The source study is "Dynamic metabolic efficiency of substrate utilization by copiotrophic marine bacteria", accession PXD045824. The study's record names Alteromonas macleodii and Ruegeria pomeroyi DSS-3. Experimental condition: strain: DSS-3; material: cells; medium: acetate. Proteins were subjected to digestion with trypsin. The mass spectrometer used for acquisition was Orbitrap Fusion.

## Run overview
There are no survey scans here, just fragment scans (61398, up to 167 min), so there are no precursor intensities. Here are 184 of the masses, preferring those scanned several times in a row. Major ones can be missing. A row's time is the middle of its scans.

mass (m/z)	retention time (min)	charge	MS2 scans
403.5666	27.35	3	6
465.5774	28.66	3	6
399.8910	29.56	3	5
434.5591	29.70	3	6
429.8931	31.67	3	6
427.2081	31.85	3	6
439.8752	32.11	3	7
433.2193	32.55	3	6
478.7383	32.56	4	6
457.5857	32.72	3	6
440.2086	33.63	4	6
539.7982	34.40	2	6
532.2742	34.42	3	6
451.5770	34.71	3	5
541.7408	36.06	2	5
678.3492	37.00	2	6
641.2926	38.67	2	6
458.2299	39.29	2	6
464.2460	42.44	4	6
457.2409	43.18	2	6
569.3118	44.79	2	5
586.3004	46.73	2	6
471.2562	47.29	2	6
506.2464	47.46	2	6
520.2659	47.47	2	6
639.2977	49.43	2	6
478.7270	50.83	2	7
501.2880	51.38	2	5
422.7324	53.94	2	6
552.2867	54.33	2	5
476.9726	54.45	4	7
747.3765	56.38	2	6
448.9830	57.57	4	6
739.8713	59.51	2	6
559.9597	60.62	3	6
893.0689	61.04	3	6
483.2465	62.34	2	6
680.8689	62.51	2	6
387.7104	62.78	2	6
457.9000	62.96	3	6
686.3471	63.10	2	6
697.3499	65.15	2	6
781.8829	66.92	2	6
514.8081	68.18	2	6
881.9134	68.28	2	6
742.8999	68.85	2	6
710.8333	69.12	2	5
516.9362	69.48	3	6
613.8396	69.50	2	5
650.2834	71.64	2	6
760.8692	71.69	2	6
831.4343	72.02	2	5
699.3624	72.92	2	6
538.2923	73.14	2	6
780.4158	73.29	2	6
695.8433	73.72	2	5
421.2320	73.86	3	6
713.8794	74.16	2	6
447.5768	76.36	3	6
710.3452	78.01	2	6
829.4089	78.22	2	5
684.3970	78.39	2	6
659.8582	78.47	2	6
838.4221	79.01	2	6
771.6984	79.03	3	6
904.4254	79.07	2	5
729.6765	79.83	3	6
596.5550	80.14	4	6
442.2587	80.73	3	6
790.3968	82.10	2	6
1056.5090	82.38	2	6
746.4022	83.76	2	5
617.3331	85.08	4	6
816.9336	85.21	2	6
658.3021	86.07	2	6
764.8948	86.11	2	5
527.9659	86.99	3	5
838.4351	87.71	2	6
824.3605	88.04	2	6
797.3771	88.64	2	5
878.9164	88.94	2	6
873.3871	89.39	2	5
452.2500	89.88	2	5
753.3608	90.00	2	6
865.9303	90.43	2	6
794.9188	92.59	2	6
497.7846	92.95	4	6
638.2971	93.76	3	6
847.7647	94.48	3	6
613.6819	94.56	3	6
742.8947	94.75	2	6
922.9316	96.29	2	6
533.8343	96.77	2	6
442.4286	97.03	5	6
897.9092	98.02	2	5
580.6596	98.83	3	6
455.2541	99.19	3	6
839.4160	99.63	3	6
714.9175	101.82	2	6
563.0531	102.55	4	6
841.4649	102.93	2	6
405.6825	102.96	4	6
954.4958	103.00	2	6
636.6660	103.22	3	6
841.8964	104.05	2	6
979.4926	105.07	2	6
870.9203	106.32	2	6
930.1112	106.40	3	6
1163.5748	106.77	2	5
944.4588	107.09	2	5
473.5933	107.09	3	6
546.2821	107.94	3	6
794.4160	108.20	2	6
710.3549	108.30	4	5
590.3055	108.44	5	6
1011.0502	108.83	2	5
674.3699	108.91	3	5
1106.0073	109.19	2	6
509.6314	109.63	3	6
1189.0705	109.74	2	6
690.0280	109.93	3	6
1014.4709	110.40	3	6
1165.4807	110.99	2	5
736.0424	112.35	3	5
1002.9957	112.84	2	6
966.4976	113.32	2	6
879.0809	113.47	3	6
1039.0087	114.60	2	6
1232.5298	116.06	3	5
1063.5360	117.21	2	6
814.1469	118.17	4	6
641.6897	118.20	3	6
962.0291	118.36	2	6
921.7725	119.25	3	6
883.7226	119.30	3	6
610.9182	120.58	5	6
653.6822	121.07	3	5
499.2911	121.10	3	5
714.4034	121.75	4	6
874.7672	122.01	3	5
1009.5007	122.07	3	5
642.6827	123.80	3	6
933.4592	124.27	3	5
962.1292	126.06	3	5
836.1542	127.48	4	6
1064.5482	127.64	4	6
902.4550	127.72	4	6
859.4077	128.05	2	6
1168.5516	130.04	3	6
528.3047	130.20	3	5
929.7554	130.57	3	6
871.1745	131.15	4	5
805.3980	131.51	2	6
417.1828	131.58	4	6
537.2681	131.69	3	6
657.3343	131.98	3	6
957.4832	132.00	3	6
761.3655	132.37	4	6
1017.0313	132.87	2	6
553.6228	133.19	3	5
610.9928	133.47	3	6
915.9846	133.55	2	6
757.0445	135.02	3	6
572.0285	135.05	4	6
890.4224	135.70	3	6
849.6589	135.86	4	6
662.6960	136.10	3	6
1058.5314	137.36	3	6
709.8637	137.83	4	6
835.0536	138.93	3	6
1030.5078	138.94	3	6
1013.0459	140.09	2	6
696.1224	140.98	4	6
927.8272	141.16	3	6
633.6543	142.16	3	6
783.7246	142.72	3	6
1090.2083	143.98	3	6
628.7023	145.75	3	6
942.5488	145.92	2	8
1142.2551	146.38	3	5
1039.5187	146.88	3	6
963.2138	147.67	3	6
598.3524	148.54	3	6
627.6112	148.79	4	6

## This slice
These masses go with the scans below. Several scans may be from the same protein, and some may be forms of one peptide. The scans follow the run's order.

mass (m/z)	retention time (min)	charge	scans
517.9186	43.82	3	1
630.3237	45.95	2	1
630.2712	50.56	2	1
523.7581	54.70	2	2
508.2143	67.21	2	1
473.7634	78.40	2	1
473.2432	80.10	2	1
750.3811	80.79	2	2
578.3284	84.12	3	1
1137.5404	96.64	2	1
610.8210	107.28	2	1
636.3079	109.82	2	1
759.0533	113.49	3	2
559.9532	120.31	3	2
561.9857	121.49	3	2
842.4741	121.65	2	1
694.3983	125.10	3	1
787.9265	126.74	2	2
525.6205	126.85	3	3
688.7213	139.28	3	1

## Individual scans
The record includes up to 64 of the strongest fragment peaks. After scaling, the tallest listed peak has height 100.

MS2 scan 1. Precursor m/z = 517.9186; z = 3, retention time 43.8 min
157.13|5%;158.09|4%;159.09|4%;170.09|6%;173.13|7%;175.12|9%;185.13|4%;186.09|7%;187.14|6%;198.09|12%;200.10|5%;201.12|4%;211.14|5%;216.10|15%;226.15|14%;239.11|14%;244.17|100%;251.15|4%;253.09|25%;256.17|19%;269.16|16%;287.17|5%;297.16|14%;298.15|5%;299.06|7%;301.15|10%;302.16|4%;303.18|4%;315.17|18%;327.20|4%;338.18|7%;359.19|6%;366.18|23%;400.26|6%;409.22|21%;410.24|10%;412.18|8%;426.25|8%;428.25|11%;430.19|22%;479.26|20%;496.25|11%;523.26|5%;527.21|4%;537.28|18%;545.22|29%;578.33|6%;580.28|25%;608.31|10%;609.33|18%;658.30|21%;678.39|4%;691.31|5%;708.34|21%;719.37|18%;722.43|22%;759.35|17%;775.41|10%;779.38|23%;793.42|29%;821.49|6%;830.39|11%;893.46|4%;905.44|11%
Fragment annotation: no ion series assigned
Suggested sequence: none found
Seems to contain ions of: GGTVIIHDPK, 2+, precursor 518.79. Ions: b3 = 216.10, y2 = 244.17, b4 = 315.17, y3 = 359.19, b5 = 428.25, y4 = 496.25, y5 = 609.33, b7 = 678.39, b8 = 793.42, y7 = 821.49

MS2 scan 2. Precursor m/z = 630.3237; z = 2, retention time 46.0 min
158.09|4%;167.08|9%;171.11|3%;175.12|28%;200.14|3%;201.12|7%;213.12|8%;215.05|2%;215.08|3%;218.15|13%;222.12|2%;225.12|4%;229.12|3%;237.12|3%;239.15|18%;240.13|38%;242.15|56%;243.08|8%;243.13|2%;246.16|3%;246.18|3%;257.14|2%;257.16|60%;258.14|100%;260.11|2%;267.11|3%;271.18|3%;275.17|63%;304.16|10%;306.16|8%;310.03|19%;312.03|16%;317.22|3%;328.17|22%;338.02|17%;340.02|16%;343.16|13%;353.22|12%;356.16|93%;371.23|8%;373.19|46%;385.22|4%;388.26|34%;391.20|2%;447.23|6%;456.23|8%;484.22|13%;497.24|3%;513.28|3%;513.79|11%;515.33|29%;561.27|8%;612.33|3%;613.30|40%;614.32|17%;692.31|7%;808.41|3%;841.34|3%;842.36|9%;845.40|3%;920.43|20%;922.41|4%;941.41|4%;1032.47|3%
Fragment annotation: no ion series assigned
Suggested sequence: no peptide assigned

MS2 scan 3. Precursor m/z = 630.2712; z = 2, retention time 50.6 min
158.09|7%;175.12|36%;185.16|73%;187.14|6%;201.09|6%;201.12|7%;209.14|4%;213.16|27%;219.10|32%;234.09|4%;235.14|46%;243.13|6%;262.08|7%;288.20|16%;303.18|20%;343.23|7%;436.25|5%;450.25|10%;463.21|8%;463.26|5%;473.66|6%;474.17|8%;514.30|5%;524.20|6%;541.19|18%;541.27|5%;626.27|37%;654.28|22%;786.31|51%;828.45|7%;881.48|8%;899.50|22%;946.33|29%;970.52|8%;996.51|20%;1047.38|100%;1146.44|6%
Fragment annotation: y1 +R = 175.12, y3 +GA = 303.18, y4 +C[+57.0215] = 463.21, y5 +Y = 626.27, y6 +C[+57.0215] = 786.31, y7 +C[+57.0215] = 946.33, y8 +T = 1047.38, y8²⁺ = 524.20, y9 +V = 1146.44, b2 +LV = 213.16, y1-NH3 = 158.09, a2 = 185.16, int. VT = 201.12, int. TC[+57.0215]-CO = 234.09, int. TC[+57.0215] = 262.08
Suggested sequence: LVTC[+57.0215]C[+57.0215]YC[+57.0215]GAR
Conf.: 0.99
Other candidates: none

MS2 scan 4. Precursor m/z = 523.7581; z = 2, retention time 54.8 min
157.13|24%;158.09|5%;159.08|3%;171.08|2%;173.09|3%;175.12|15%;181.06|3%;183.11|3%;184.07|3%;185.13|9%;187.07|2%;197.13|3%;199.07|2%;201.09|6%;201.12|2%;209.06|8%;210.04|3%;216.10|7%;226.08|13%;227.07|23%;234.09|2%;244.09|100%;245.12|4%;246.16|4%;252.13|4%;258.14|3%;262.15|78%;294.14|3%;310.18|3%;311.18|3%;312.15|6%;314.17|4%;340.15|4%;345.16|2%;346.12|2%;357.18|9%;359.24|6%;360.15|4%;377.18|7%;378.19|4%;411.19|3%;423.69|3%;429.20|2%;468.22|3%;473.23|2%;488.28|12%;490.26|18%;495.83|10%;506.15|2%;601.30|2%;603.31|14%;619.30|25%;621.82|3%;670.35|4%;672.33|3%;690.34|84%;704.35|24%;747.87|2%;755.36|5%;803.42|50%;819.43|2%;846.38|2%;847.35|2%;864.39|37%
Fragment annotation: y1 +R = 175.12, y2 +S = 262.15, y3 +D = 377.18, y4 +I = 490.26, y5 +E = 619.30, y6 +A = 690.34, y7 +I = 803.42, b2 +DQ = 244.09, b3 +I = 357.18, y1-NH3 = 158.09, y2-NH3 = 245.12, y3-NH3 = 360.15, y4-NH3 = 473.23, y5-H2O = 601.30, y6-H2O = 672.33, b2-H2O = 226.08, b2-NH3 = 227.07, b3-NH3 = 340.15, b4-NH3 = 411.19, a2 = 216.10, int. IA-CO = 157.13, int. AE-CO = 173.09, int. IA = 185.13, int. AE = 201.09, int. IAE = 314.17, int. AEID = 429.20
Suggested sequence: DQIAEIDSR
Conf.: 0.99
Other candidates: none

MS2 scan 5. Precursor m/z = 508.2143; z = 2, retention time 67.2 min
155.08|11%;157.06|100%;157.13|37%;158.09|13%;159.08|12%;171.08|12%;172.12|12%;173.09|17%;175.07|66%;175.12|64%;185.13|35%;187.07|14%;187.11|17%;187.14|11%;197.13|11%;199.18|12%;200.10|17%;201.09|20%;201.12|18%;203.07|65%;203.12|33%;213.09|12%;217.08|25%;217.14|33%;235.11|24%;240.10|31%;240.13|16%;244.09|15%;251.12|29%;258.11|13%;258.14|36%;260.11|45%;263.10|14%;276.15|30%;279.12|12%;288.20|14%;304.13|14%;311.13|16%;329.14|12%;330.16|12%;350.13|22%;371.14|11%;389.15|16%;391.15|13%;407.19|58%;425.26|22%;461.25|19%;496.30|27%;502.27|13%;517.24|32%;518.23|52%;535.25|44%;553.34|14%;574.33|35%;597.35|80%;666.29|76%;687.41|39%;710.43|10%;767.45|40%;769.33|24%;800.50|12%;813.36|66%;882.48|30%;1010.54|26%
Fragment annotation: y2 +EK = 276.15, y3 +M = 407.19, y4 +Q = 535.25, y5 +M = 666.29, y6 +F = 813.36, b2 +SD = 203.07, b3 +F = 350.13, y2-H2O = 258.14, y4-H2O = 517.24, y4-NH3 = 518.23, a2 = 175.07, int. QME-H2O = 371.14, int. QME = 389.15, int. MQM = 391.15
Suggested sequence: SDFMQMEK
Conf.: 0.99
Other candidates: none
Probable co-eluting peptide: IAEQAGADGITAHLR, 3+, precursor 508.27. Ions: y1 = 175.12, b2 = 185.13, y2 = 288.20, y3 = 425.26, y4 = 496.30, y5 = 597.35, y6 = 710.43, y7 = 767.45, y8 = 882.48, y10 = 1010.54

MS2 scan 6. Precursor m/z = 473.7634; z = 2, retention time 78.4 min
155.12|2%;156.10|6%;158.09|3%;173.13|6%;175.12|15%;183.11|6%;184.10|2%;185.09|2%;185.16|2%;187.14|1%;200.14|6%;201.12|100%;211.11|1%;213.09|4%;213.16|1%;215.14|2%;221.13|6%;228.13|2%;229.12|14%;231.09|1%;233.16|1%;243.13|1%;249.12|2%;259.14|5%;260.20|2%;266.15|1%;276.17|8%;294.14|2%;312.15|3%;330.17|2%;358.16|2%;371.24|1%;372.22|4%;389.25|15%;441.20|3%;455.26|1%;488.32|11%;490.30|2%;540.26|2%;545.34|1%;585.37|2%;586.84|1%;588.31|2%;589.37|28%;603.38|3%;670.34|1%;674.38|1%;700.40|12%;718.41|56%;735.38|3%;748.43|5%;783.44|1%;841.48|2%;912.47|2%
Fragment annotation: y1 +R = 175.12, y2 +T = 276.17, y3 +L = 389.25, y4 +V = 488.32, y5 +T = 589.37, y6 +E = 718.41, b2 +DI = 229.12, b3 +E = 358.16, y1-NH3 = 158.09, y2-NH3 = 259.14, y3-H2O = 371.24, y3-NH3 = 372.22, y6-H2O = 700.40, b2-H2O = 211.11, b4-H2O = 441.20, a2 = 201.12, a3 = 330.17, int. VL-CO = 185.16, int. LT-CO = 187.14, int. ET-H2O = 213.09, int. VL = 213.16, int. LT = 215.14, int. ET = 231.09, int. IE = 243.13
Suggested sequence: DIETVLTR
Conf.: 0.99
Other candidates: none

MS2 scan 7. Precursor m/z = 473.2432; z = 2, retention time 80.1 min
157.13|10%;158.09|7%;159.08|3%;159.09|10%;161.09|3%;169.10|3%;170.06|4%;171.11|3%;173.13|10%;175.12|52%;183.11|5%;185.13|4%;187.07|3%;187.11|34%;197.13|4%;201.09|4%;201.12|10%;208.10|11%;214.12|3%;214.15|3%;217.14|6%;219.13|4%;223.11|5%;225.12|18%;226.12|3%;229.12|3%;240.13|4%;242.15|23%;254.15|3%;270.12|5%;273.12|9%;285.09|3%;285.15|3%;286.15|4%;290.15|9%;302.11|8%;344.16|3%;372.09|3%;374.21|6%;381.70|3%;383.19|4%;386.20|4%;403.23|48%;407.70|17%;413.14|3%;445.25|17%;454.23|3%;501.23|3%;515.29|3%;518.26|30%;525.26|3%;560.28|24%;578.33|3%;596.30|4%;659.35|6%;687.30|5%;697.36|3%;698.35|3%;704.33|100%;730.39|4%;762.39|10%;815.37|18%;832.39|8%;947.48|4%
Fragment annotation: y1 +R = 175.12, y2 +D = 290.15, y3 +I = 403.23, y4 +D = 518.26, y5 +W = 704.33, y6 +Q = 832.39, b2 +LQ = 242.15, y1-NH3 = 158.09, y2-NH3 = 273.12, y3-NH3 = 386.20, y4-NH3 = 501.23, y5-NH3 = 687.30, y5-NH3²⁺ = 344.16, y6-NH3 = 815.37, y6-H2O²⁺ = 407.70, b2-NH3 = 225.12, a2 = 214.15, int. DI-CO = 201.12, int. DI = 229.12, int. WD = 302.11, imm(W) = 159.09
Suggested sequence: LQWDIDR
Conf.: 0.99
Other candidates: none

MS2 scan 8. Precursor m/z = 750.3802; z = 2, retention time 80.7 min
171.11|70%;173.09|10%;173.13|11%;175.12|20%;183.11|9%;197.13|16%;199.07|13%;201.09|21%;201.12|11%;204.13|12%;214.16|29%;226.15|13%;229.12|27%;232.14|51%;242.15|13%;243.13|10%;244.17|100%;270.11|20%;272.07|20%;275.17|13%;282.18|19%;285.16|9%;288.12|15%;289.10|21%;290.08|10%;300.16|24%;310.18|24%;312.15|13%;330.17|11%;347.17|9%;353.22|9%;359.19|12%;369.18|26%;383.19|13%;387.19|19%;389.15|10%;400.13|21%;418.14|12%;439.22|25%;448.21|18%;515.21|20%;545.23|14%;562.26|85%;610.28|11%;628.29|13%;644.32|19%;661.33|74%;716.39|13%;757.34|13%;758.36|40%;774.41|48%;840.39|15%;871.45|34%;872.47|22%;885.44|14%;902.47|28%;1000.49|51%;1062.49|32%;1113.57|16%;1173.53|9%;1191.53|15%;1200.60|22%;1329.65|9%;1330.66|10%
Fragment annotation: y2 +PK = 244.17, y3 +D = 359.19, y6 +GLD = 644.32, y7 +N = 758.36, y8 +I = 871.45, y9 +E = 1000.49, y10 +I = 1113.57, y11 +S = 1200.60, y12 +E = 1329.65, b2 +VA = 171.11, b3 +E = 300.16, b4 +S = 387.19, y2-H2O = 226.15, b4-H2O = 369.18, int. AES-H2O = 270.11, int. ING = 285.16, int. AES = 288.12, int. ESI-H2O = 312.15, int. ESI = 330.17, y12 13C = 1330.66
Suggested sequence: VAESIEINGLDDPK
Conf.: 0.99
Other candidates: none

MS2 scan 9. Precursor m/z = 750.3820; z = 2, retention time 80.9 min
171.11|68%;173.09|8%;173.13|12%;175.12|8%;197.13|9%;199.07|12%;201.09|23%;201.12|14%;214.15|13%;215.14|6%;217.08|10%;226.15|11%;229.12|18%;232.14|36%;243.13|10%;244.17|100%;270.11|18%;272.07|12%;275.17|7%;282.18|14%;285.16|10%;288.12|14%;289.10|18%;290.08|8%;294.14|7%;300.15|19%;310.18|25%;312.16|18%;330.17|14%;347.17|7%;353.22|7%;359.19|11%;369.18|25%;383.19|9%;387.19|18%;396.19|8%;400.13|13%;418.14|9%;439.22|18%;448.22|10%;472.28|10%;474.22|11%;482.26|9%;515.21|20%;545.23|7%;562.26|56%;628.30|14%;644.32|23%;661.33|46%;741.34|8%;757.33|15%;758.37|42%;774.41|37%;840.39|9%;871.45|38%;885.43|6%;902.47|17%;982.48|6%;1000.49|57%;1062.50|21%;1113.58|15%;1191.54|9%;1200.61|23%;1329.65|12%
The same precursor as scan 8 and at about the same time. Shared peaks include that scan's y3, y6, y7, y8, y9, y10, y11 and y12.
Fragment annotation: y2 +PK = 244.17, y3 +D = 359.19, y4 +D = 474.22, y6 +GL = 644.32, y7 +N = 758.37, y8 +I = 871.45, y9 +E = 1000.49, y10 +I = 1113.58, y11 +S = 1200.61, y12 +E = 1329.65, b2 +VA = 171.11, b3 +E = 300.15, b4 +S = 387.19, y2-H2O = 226.15, y7-NH3 = 741.34, y9-H2O = 982.48, b4-H2O = 369.18, b5-H2O = 482.26, int. AE-CO = 173.09, int. SI-CO = 173.13, int. ES-H2O = 199.07, int. AE = 201.09, int. SI = 201.12, int. IE-CO = 215.14, int. ES = 217.08, int. LD = 229.12, int. IE = 243.13, int. AES-H2O = 270.11, int. ING = 285.16, int. AES = 288.12, int. ESI-H2O = 312.16, int. ESI = 330.17
Suggested sequence: VAESIEINGLDDPK
Conf.: 0.99
Other candidates: none

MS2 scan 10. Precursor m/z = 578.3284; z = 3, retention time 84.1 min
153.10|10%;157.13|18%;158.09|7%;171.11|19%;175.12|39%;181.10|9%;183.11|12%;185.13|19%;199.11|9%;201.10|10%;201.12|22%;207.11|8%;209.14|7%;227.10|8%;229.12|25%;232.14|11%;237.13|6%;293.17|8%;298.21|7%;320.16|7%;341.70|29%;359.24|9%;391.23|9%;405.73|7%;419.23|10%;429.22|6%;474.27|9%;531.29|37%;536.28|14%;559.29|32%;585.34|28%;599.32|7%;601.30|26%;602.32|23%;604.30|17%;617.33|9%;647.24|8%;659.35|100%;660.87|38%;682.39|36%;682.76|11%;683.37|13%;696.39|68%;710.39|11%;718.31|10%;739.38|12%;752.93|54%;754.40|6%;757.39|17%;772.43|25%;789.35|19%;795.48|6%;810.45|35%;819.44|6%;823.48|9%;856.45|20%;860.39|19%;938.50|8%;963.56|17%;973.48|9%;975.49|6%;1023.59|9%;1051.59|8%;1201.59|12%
Fragment annotation: y1 +R = 175.12, y3 +IA = 359.24, y5 +PE = 585.34, y5²⁺ = 293.17, y6 +P = 682.39, y6²⁺ = 341.70, y9 +PAL = 963.56, y12²⁺ +SNR = 660.87, y13²⁺ +A = 696.39, y14²⁺ +I = 752.93, y15²⁺ +D = 810.45, b2 +LD = 229.12, b9 = 938.50, b10 +L = 1051.59, y1-NH3 = 158.09, a2 = 201.12, a10 = 1023.59, int. ASNR = 429.22
Suggested sequence: LDIASNRPALPPEIAR
Conf.: 0.99
Other candidates: none
Probable co-eluting peptide: HVIDAFAEPMPEENGQRPFK, 4+, precursor 578.78. Ions: b2 = 237.13, y3 = 391.23, b5 = 536.28, y8 = 975.49, y10 = 1201.59

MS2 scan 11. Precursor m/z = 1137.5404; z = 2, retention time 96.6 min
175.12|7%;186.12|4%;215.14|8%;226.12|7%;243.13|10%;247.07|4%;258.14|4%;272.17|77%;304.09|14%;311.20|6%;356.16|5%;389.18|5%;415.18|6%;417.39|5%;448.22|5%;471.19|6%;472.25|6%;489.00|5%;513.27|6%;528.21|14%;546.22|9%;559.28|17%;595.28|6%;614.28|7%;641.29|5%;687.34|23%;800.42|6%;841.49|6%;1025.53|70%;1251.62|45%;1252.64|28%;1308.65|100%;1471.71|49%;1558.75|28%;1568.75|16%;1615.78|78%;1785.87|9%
Fragment annotation: y1 +R = 175.12, y2 +P = 272.17, y4 +AE = 472.25, y5 +S = 559.28, y6 +Q = 687.34, y7 +I = 800.42, y9 +PQ = 1025.53, y11 +PE = 1251.62, y12 +G = 1308.65, y13 +Y = 1471.71, y14 +S = 1558.75, y15 +G = 1615.78, y17 +GI = 1785.87, b2 +EL = 243.13, b5 +MDG = 546.22, b3-H2O = 356.16, b4-H2O = 471.19, b5-H2O = 528.21, b6-H2O = 641.29, a2 = 215.14, int. PQ = 226.12, int. MD = 247.07, int. IGS = 258.14, int. MDG = 304.09
Suggested sequence: ELMDGIGSYGPEPQIQSAEPR
Conf.: 0.99
Other candidates: none

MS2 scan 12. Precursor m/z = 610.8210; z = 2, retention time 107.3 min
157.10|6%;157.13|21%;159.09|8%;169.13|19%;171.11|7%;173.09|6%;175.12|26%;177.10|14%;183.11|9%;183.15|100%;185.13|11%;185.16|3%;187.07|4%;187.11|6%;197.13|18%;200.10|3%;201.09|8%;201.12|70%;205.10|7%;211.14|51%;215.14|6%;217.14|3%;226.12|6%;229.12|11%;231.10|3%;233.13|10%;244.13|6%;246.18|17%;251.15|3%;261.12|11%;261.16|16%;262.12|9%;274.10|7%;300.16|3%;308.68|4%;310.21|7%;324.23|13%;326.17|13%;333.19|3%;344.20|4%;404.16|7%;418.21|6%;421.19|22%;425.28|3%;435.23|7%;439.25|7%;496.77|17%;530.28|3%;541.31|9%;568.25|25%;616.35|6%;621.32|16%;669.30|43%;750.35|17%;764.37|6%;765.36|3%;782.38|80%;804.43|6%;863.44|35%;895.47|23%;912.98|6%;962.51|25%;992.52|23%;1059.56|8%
Fragment annotation: y2 +NK = 261.16, y3 +C[+57.0215] = 421.19, y4 +F = 568.25, y5 +T = 669.30, y6 +L = 782.38, y7 +I = 895.47, y8 +P = 992.52, y8²⁺ = 496.77, b2 +DL = 229.12, b3 +P = 326.17, b4 +I = 439.25, y2-NH3 = 244.13, y3-NH3 = 404.16, y6-H2O = 764.37, y6-NH3 = 765.36, a2 = 201.12, int. LPI = 324.23, int. PILT = 425.28
Suggested sequence: DLPILTFC[+57.0215]NK
Conf.: 0.99
Other candidates: none

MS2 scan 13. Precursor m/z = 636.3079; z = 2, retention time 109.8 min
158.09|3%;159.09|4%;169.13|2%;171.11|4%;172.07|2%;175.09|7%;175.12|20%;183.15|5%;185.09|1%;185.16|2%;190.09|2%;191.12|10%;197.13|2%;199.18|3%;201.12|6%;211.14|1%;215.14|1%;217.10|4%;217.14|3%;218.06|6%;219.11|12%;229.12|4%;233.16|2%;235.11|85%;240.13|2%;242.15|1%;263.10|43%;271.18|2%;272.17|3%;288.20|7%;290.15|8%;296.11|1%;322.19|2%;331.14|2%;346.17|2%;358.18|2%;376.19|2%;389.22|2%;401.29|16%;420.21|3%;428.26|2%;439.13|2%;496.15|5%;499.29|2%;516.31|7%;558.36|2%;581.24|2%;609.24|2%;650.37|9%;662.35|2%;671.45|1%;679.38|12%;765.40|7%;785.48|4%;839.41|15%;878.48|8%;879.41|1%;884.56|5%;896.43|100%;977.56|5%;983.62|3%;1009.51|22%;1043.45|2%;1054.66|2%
Fragment annotation: y1 +R = 175.12, y2 +L = 288.20, y3 +I = 401.29, y4 +D = 516.31, y5 +Y = 679.38, y6 +C[+57.0215] = 839.41, y6²⁺ = 420.21, y7 +G = 896.43, y8 +I = 1009.51, b2 +DF = 263.10, b3 +I = 376.19, y1-NH3 = 158.09, y2-NH3 = 271.18, y4-NH3 = 499.29, y5-NH3 = 662.35, y7-NH3 = 879.41, b3-H2O = 358.18, a2 = 235.11, int. IG = 171.11, int. DI-CO = 201.12, int. GC[+57.0215] = 218.06, int. DI = 229.12, int. IGC[+57.0215] = 331.14, int. C[+57.0215]YD = 439.13, int. GC[+57.0215]YD = 496.15
Suggested sequence: DFIGC[+57.0215]YDILR
Conf.: 0.99
Other candidates: none
Probable co-eluting peptide: AFAVVNLGLIQK, 2+, precursor 636.89. Ions: b2 = 219.11, b3 = 290.15, b4 = 389.22, y5 = 558.36, y6 = 671.45, y7 = 785.48, y8 = 884.56, y9 = 983.62, y10 = 1054.66

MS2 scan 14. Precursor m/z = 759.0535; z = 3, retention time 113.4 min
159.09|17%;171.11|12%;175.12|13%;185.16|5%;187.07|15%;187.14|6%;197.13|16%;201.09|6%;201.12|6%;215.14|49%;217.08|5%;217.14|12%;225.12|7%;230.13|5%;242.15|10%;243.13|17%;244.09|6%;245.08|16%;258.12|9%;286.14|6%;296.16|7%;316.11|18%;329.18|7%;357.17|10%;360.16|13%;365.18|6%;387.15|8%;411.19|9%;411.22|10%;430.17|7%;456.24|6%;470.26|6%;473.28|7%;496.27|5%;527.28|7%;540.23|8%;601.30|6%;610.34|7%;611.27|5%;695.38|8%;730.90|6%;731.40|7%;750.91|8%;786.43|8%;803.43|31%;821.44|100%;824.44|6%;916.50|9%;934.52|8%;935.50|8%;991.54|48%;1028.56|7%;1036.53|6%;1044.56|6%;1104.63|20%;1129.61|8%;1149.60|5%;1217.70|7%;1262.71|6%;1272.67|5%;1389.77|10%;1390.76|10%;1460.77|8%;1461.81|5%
Fragment annotation: y1 +R = 175.12, y4 +GQL = 473.28, y5 +H = 610.34, y7 +PN = 821.44, y7²⁺ = 411.22, y8 +I = 934.52, y9 +G = 991.54, y9²⁺ = 496.27, y10 +I = 1104.63, y11 +I = 1217.70, y13 +GD = 1389.77, y13²⁺ = 695.38, y14 +A = 1460.77, y14²⁺ = 730.90, b2 +EL = 243.13, b2-H2O = 225.12, b3-H2O = 296.16, b4-H2O = 411.19, b5-H2O = 540.23, b6-H2O = 611.27, a2 = 215.14, int. AD = 187.07, int. EA = 201.09, int. DE-CO = 217.08, int. AW-CO = 230.13, int. AGD = 244.09, int. DE = 245.08, int. AW = 258.12, int. GDI = 286.14, int. ADE = 316.11, int. AGDI = 357.17, int. ADEA = 387.15, int. WAGD = 430.17, imm(W) = 159.09, y14²⁺ 13C = 731.40
Suggested sequence: ELADEAWAGDIIGIPNHGQLR
Conf.: 0.99
Other candidates: none
Probable co-eluting peptide: GIAFTEIDVLTNPK, 2+, precursor 759.42. Ions: b2 = 171.11, b3 = 242.15, y7 = 786.43, y9 = 1028.56, y10 = 1129.61

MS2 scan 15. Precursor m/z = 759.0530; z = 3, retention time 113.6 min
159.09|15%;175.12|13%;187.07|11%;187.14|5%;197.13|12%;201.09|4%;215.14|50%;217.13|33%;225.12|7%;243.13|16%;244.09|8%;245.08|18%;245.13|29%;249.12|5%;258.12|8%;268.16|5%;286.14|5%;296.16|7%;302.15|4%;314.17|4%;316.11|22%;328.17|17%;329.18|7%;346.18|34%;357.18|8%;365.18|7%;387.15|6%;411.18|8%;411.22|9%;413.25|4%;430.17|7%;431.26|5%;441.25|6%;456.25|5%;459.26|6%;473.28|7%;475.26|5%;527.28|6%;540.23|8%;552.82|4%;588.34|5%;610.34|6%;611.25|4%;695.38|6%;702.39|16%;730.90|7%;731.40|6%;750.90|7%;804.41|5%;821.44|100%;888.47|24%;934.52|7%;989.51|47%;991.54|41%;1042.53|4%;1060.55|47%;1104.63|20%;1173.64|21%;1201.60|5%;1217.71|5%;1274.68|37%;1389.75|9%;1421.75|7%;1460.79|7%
The same precursor as scan 14 and at about the same time. The peaks in common include that scan's y8, y9, y10, y11, y13, y13²⁺, y14 and y14²⁺.
Fragment annotation: y1 +R = 175.12, y4 +GQL = 473.28, y5 +H = 610.34, y7 +PN = 821.44, y7²⁺ = 411.22, y8 +I = 934.52, y9 +G = 991.54, y10 +I = 1104.63, y10²⁺ = 552.82, y11 +I = 1217.71, y13 +GD = 1389.75, y13²⁺ = 695.38, y14 +A = 1460.79, y14²⁺ = 730.90, b2 +EL = 243.13, b3 +A = 314.17, y4-NH3 = 456.25, y7-NH3 = 804.41, b2-H2O = 225.12, b3-H2O = 296.16, b4-H2O = 411.18, b5-H2O = 540.23, a2 = 215.14, int. AD = 187.07, int. EA = 201.09, int. AGD = 244.09, int. DE = 245.08, int. AW = 258.12, int. GIP = 268.16, int. GDI = 286.14, int. ADE = 316.11, int. AGDI = 357.18, int. ADEA = 387.15, int. WAGD = 430.17, imm(W) = 159.09
Suggested sequence: ELADEAWAGDIIGIPNHGQLR
Conf.: 0.99
Other candidates: none
Probable co-eluting peptide: PFTLATWNINSVR, 2+, precursor 759.91. Ions: b2 = 245.13, b3 = 346.18, b4 = 459.26, y4 = 475.26, y5 = 588.34, y6 = 702.39, y7 = 888.47, y8 = 989.51, y9 = 1060.55, y10 = 1173.64, y11 = 1274.68, y12 = 1421.75

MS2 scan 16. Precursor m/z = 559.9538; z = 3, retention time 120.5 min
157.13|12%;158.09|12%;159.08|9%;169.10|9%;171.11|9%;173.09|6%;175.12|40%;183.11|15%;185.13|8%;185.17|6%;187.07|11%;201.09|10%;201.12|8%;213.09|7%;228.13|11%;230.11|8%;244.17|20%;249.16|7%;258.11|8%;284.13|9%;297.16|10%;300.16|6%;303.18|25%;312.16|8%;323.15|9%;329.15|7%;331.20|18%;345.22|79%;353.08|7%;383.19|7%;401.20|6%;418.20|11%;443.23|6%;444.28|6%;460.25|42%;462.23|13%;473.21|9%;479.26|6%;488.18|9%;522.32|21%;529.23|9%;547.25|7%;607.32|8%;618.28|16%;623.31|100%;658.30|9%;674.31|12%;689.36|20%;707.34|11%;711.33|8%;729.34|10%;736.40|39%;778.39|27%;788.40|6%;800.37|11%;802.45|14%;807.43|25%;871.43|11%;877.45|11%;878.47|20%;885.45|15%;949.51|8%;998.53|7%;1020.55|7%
Fragment annotation: y1 +R = 175.12, y3 +GL = 345.22, y4 +D = 460.25, y5 +Y = 623.31, y5²⁺ = 312.16, y6 +L = 736.40, y7 +A = 807.43, y8 +A = 878.47, y9 +A = 949.51, y10 +A = 1020.55, b2 +AD = 187.07, b3 +L = 300.16, b4 +T = 401.20, b6 +QE = 658.30, b7 +A = 729.34, b8 +A = 800.37, y1-NH3 = 158.09, y4-NH3 = 443.23, b4-H2O = 383.19, b7-H2O = 711.33, a2 = 159.08, int. AL-CO = 157.13, int. GL = 171.11, int. EA-CO = 173.09, int. AL = 185.13, int. EA = 201.09, int. TQ = 230.11, int. QE = 258.11, int. QEA = 329.15
Suggested sequence: ADLTQEAAAALYDGLR
Conf.: 0.99
Other candidates: none
Probable co-eluting peptide: NAHLGVDAVINMLSPK, 3+, precursor 560.30. Ions: y2 = 244.17, b3 = 323.15, y3 = 331.20, y4 = 444.28, y6 = 689.36, b7 = 707.34, b8 = 778.39, y7 = 802.45, b9 = 877.45

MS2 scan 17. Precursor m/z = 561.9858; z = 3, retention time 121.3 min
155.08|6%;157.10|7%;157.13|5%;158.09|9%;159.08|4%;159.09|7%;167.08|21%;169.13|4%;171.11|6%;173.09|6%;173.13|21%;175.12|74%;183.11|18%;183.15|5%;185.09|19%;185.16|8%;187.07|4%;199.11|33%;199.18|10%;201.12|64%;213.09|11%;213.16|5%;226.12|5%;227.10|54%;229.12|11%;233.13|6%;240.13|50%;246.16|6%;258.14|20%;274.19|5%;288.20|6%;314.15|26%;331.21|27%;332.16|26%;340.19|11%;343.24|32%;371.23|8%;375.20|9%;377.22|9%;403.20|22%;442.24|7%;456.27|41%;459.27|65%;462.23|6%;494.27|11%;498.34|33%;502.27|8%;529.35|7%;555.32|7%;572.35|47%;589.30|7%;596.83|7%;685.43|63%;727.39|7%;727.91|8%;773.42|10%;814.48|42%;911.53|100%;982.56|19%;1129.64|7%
Fragment annotation: y1 +R = 175.12, y2 +V = 274.19, y3 +G = 331.21, y4 +Q = 459.27, y5 +L = 572.35, y6 +L = 685.43, y7 +E = 814.48, y8 +P = 911.53, y8²⁺ = 456.27, y9 +A = 982.56, y10 +F = 1129.64, b2 +VT = 201.12, b3 +G = 258.14, b4 +I = 371.23, b6 +PS = 555.32, b8 +FA = 773.42, y1-NH3 = 158.09, y4-NH3 = 442.24, b2-H2O = 183.11, b3-H2O = 240.13, a2 = 173.13, a4 = 343.24, int. GV = 157.10, int. TG = 159.08, int. PS-H2O = 167.08, int. GI = 171.11, int. PS = 185.09, int. PE-CO = 199.11, int. PE = 227.10, int. PSF-H2O = 314.15, int. PSF = 332.16, int. PEL = 340.19, int. PSFA = 403.20
Suggested sequence: VTGIPSFAPELLQGVR
Conf.: 0.99
Other candidates: none

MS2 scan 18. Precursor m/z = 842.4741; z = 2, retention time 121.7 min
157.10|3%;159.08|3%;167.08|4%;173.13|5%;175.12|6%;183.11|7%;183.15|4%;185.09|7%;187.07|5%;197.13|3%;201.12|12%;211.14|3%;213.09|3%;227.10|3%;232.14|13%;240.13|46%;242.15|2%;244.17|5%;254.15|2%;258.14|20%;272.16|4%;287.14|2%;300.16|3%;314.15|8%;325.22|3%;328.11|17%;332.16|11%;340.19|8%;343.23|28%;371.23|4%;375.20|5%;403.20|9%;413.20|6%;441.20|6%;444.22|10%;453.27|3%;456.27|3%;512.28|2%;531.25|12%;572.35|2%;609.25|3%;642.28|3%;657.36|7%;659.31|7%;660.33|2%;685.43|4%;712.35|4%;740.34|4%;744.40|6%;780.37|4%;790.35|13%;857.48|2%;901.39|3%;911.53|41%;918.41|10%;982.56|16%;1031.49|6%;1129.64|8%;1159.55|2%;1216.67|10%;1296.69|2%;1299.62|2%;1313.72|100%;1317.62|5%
Same neutral mass as scan 17, in a different charge state and at about the same time. The peaks in common include scan 17's b4, y1, y5, y6, y8, y8²⁺, y9 and y10.
Fragment annotation: y1 +R = 175.12, y5 = 572.35, y6 +L = 685.43, y8 +PE = 911.53, y8²⁺ = 456.27, y9 +A = 982.56, y10 +F = 1129.64, y11 +S = 1216.67, y12 +P = 1313.72, y12²⁺ = 657.36, b2 +VT = 201.12, b3 +G = 258.14, b4 +I = 371.23, y12-NH3 = 1296.69, b2-H2O = 183.11, b3-H2O = 240.13, a2 = 173.13, a4 = 343.23, int. GV = 157.10, int. TG = 159.08, int. PS-H2O = 167.08, int. IP-CO = 183.15, int. PS = 185.09, int. IP = 211.14, int. PE = 227.10, int. LQ = 242.15, int. TGI-H2O = 254.15, int. TGI = 272.16, int. PSF-H2O = 314.15, int. PSF = 332.16, int. PEL = 340.19, int. PSFA = 403.20, int. PELL = 453.27
Suggested sequence: VTGIPSFAPELLQGVR
Conf.: 0.98
Other candidates: none

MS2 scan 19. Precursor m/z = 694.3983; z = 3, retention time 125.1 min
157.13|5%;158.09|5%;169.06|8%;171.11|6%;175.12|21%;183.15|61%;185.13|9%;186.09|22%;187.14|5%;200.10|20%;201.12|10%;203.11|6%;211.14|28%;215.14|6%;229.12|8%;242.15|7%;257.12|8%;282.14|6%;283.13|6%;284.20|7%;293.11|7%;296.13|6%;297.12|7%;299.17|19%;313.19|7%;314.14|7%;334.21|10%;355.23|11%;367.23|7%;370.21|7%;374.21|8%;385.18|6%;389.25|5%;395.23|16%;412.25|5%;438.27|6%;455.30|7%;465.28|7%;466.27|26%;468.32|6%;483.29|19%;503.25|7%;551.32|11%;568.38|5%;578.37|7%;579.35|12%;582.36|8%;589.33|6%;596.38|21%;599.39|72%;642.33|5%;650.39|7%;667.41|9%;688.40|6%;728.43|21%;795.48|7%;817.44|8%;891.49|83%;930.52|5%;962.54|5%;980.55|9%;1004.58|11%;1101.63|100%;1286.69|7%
Fragment annotation: y1 +R = 175.12, y3 +TL = 389.25, y5 +PL = 599.39, y6 +E = 728.43, y7 +Y = 891.49, y8 +I = 1004.58, y9 +P = 1101.63, y9²⁺ = 551.32, b2 +QG = 186.09, b3 +L = 299.17, b4 +L = 412.25, b5 +A = 483.29, b6 +L = 596.38, b7 +A = 667.41, b8 +Q = 795.48, b10 +GQ = 980.55, y5-NH3 = 582.36, b2-NH3 = 169.06, b3-NH3 = 282.14, b4-NH3 = 395.23, b5-H2O = 465.28, b5-NH3 = 466.27, b6-H2O = 578.37, b6-NH3 = 579.35, b10-H2O = 962.54, a2 = 158.09, a5 = 455.30, a6 = 568.38, parent-H2O³⁺ = 688.40, int. LA-CO = 157.13, int. GL = 171.11, int. PI-CO = 183.15, int. LA = 185.13, int. LT-CO = 187.14, int. AQ = 200.10, int. PI = 211.14, int. LT = 215.14, int. AQG = 257.12, int. GLL = 284.20, int. YE = 293.11, int. LAQ = 313.19, int. QGQ = 314.14, int. GLLA = 355.23, int. LAQG = 370.21, int. PIY = 374.21, int. AQGQ = 385.18, int. PIYE = 503.25
Suggested sequence: QGLLALAQGQPIYEPLTLR
Conf.: 0.99
Other candidates: none

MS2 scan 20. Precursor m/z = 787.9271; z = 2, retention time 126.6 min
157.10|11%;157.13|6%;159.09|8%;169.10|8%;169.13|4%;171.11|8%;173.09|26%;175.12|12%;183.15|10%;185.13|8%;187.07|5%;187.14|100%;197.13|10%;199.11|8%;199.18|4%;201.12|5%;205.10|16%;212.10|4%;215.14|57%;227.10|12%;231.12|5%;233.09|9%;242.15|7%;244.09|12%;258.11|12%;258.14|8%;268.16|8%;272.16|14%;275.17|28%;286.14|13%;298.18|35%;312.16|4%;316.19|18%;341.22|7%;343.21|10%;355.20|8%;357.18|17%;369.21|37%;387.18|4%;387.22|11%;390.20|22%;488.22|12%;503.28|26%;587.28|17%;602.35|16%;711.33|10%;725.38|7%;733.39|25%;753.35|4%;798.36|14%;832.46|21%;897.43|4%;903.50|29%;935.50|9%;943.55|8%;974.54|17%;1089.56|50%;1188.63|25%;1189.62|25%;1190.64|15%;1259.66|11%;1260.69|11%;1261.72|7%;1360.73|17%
Fragment annotation: y3 +GAK = 275.17, y4 +D = 390.20, y5 +I = 503.28, y6 +V = 602.35, y7 +M = 733.39, y8 +V = 832.46, y9 +A = 903.50, y10 +A = 974.54, y11 +D = 1089.56, y12 +V = 1188.63, y13 +A = 1259.66, y14 +T = 1360.73, b2 +TL = 215.14, b3 +T = 316.19, b4 +A = 387.22, y2-NH3 = 201.12, y3-NH3 = 258.14, b2-H2O = 197.13, b3-H2O = 298.18, b4-H2O = 369.21, b8-H2O = 725.38, a2 = 187.14, int. AV = 171.11, int. TA = 173.09, int. DA = 187.07, int. VM = 231.12, int. AAV = 242.15, int. DGA = 244.09, int. DAA = 258.11, int. TAV = 272.16, int. AVD = 286.14, int. AVDA = 357.18
Suggested sequence: TLTAVDAAVMVIDGAK
Conf.: 0.99
Other candidates: none

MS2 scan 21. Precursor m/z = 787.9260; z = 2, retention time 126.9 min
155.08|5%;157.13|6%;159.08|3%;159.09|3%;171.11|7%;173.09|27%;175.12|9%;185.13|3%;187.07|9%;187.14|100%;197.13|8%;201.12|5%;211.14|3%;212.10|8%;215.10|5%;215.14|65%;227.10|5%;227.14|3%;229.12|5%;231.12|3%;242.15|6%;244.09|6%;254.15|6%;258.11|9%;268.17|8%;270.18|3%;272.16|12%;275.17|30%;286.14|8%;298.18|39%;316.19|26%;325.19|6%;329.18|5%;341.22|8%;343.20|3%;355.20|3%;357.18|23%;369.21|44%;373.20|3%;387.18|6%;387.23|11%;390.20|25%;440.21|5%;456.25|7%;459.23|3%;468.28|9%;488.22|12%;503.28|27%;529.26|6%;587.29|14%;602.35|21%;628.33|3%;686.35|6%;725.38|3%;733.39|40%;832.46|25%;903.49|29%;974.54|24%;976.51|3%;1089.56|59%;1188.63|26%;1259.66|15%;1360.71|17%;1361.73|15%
The same precursor as scan 20 and at about the same time. Recurring here: scan 20's y7, y8, y9, y10, y11, y12, y13 and y14.
Fragment annotation: y3 +GAK = 275.17, y4 +D = 390.20, y5 +I = 503.28, y6 +V = 602.35, y7 +M = 733.39, y8 +V = 832.46, y9 +A = 903.49, y10 +A = 974.54, y11 +D = 1089.56, y12 +V = 1188.63, y13 +A = 1259.66, y14 +T = 1360.71, b2 +TL = 215.14, b3 +T = 316.19, b4 +A = 387.23, y2-NH3 = 201.12, b2-H2O = 197.13, b3-H2O = 298.18, b4-H2O = 369.21, b5-H2O = 468.28, b8-H2O = 725.38, a2 = 187.14, int. TA-H2O = 155.08, int. DA-CO = 159.08, int. AV = 171.11, int. TA = 173.09, int. DA = 187.07, int. VD = 215.10, int. ID = 229.12, int. VM = 231.12, int. AAV = 242.15, int. DGA = 244.09, int. TAV-H2O = 254.15, int. DAA = 258.11, int. TAV = 272.16, int. AVD = 286.14, int. AVDA = 357.18, int. TAVD = 387.18, int. MVID = 459.23
Suggested sequence: TLTAVDAAVMVIDGAK
Conf.: 0.99
Other candidates: none

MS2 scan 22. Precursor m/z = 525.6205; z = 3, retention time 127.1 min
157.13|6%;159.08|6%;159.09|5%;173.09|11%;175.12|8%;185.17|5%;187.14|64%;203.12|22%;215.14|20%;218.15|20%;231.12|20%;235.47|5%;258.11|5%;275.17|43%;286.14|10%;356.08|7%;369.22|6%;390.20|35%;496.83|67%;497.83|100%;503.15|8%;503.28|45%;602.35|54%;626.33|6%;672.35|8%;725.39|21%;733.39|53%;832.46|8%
Same neutral mass as scan 20, in a different charge state. Recurring here: scan 20's b2, y3, y4, y5, y6, y7 and y8.
Fragment annotation: y2 +AK = 218.15, y3 +G = 275.17, y4 +D = 390.20, y5 +I = 503.28, y6 +V = 602.35, y7 +M = 733.39, y8 +V = 832.46, b2 +TL = 215.14, b7 = 672.35, b4-H2O = 369.22, b8-H2O = 725.39, a2 = 187.14, int. TA = 173.09, int. VM-CO = 203.12, int. VM = 231.12, int. AVD = 286.14
Suggested sequence: TLTAVDAAVMVIDGAK
Conf.: 0.99
Other candidates: none

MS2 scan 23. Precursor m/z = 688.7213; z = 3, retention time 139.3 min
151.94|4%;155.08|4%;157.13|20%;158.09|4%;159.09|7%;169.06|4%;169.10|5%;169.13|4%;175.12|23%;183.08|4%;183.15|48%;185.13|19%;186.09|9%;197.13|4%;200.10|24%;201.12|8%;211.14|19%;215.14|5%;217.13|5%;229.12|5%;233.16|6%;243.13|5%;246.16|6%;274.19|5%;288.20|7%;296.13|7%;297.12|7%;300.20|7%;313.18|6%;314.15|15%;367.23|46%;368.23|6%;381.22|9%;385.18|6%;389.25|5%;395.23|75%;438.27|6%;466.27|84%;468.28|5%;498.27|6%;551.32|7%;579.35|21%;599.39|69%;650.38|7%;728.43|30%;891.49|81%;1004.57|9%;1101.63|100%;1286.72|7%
Compared with scan 19, this peptide measures about 17.03 Da lighter. The peaks in common include that scan's y1, y3, y5, y6, y7, y8, y9 and y9²⁺. Moved by the same mass: scan 19's b2 to 169.06, b4 to 395.23, b5 to 466.27, b6 to 579.35, b7 to 650.38.
Fragment annotation: y1 +R = 175.12, y2 +L = 288.20, y3 +T = 389.25, y5 +PL = 599.39, y5²⁺ = 300.20, y6 +E = 728.43, y7 +Y = 891.49, y8 +I = 1004.57, y9 +P = 1101.63, y9²⁺ = 551.32, y11 +GQ = 1286.72, b2 +[-17.0265]-QG = 169.06, b4 +LL = 395.23, b5 +A = 466.27, b6 +L = 579.35, b7 +A = 650.38, y1-NH3 = 158.09, a4 = 367.23, int. LA-CO = 157.13, int. PI-CO = 183.15, int. LA = 185.13, int. QG = 186.09, int. LT-H2O = 197.13, int. AQ = 200.10, int. PI = 211.14, int. LT = 215.14, int. LAQ = 313.18, int. QGQ = 314.15, int. AQGQ = 385.18
Suggested sequence: [-17.0265]-QGLLALAQGQPIYEPLTLR
Conf.: 0.99
Other candidates: none

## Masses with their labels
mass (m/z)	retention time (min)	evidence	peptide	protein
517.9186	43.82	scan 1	unknown	-
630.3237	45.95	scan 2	unknown	-
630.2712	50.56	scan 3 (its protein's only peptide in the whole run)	LVTC[+57.0215]C[+57.0215]YC[+57.0215]GAR	Uncharacterized protein (Q5LUA4) (rests on one peptide)
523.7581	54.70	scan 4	DQIAEIDSR	sitC
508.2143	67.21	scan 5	SDFMQMEK	prfC
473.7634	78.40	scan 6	DIETVLTR	sitC
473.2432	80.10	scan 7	LQWDIDR	prfC
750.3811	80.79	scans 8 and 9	VAESIEINGLDDPK	prfC
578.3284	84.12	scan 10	LDIASNRPALPPEIAR	prfC
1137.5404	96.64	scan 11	ELMDGIGSYGPEPQIQSAEPR	prfC
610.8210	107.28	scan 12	DLPILTFC[+57.0215]NK	prfC
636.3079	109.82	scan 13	DFIGC[+57.0215]YDILR	prfC
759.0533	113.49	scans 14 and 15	ELADEAWAGDIIGIPNHGQLR	prfC
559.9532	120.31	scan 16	ADLTQEAAAALYDGLR	sitC
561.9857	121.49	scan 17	VTGIPSFAPELLQGVR	prfC
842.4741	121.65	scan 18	VTGIPSFAPELLQGVR	prfC
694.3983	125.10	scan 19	QGLLALAQGQPIYEPLTLR	sitC
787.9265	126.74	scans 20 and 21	TLTAVDAAVMVIDGAK	prfC
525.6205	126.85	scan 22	TLTAVDAAVMVIDGAK	prfC
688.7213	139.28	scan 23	[-17.0265]-QGLLALAQGQPIYEPLTLR	sitC

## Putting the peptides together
- Scans 4, 6, 16, 19 and 23: 4 peptides of Manganese ABC transporter, permease protein (sitC, Q5LN48). These scans cover residues 305-323 and 360-392 of its 401 residues.
- Scans 5, 7, 8, 9, 10, 11, 12, 13, 14, 15, 17, 18, 20, 21 and 22: 10 peptides of Peptide chain release factor 3 (prfC, Q5LQ01). These scans cover residues 2-17, 62-69, 107-122, 139-148, 183-192, 206-219, 272-292, 359-379, 392-407 and 511-517 of its 535 residues.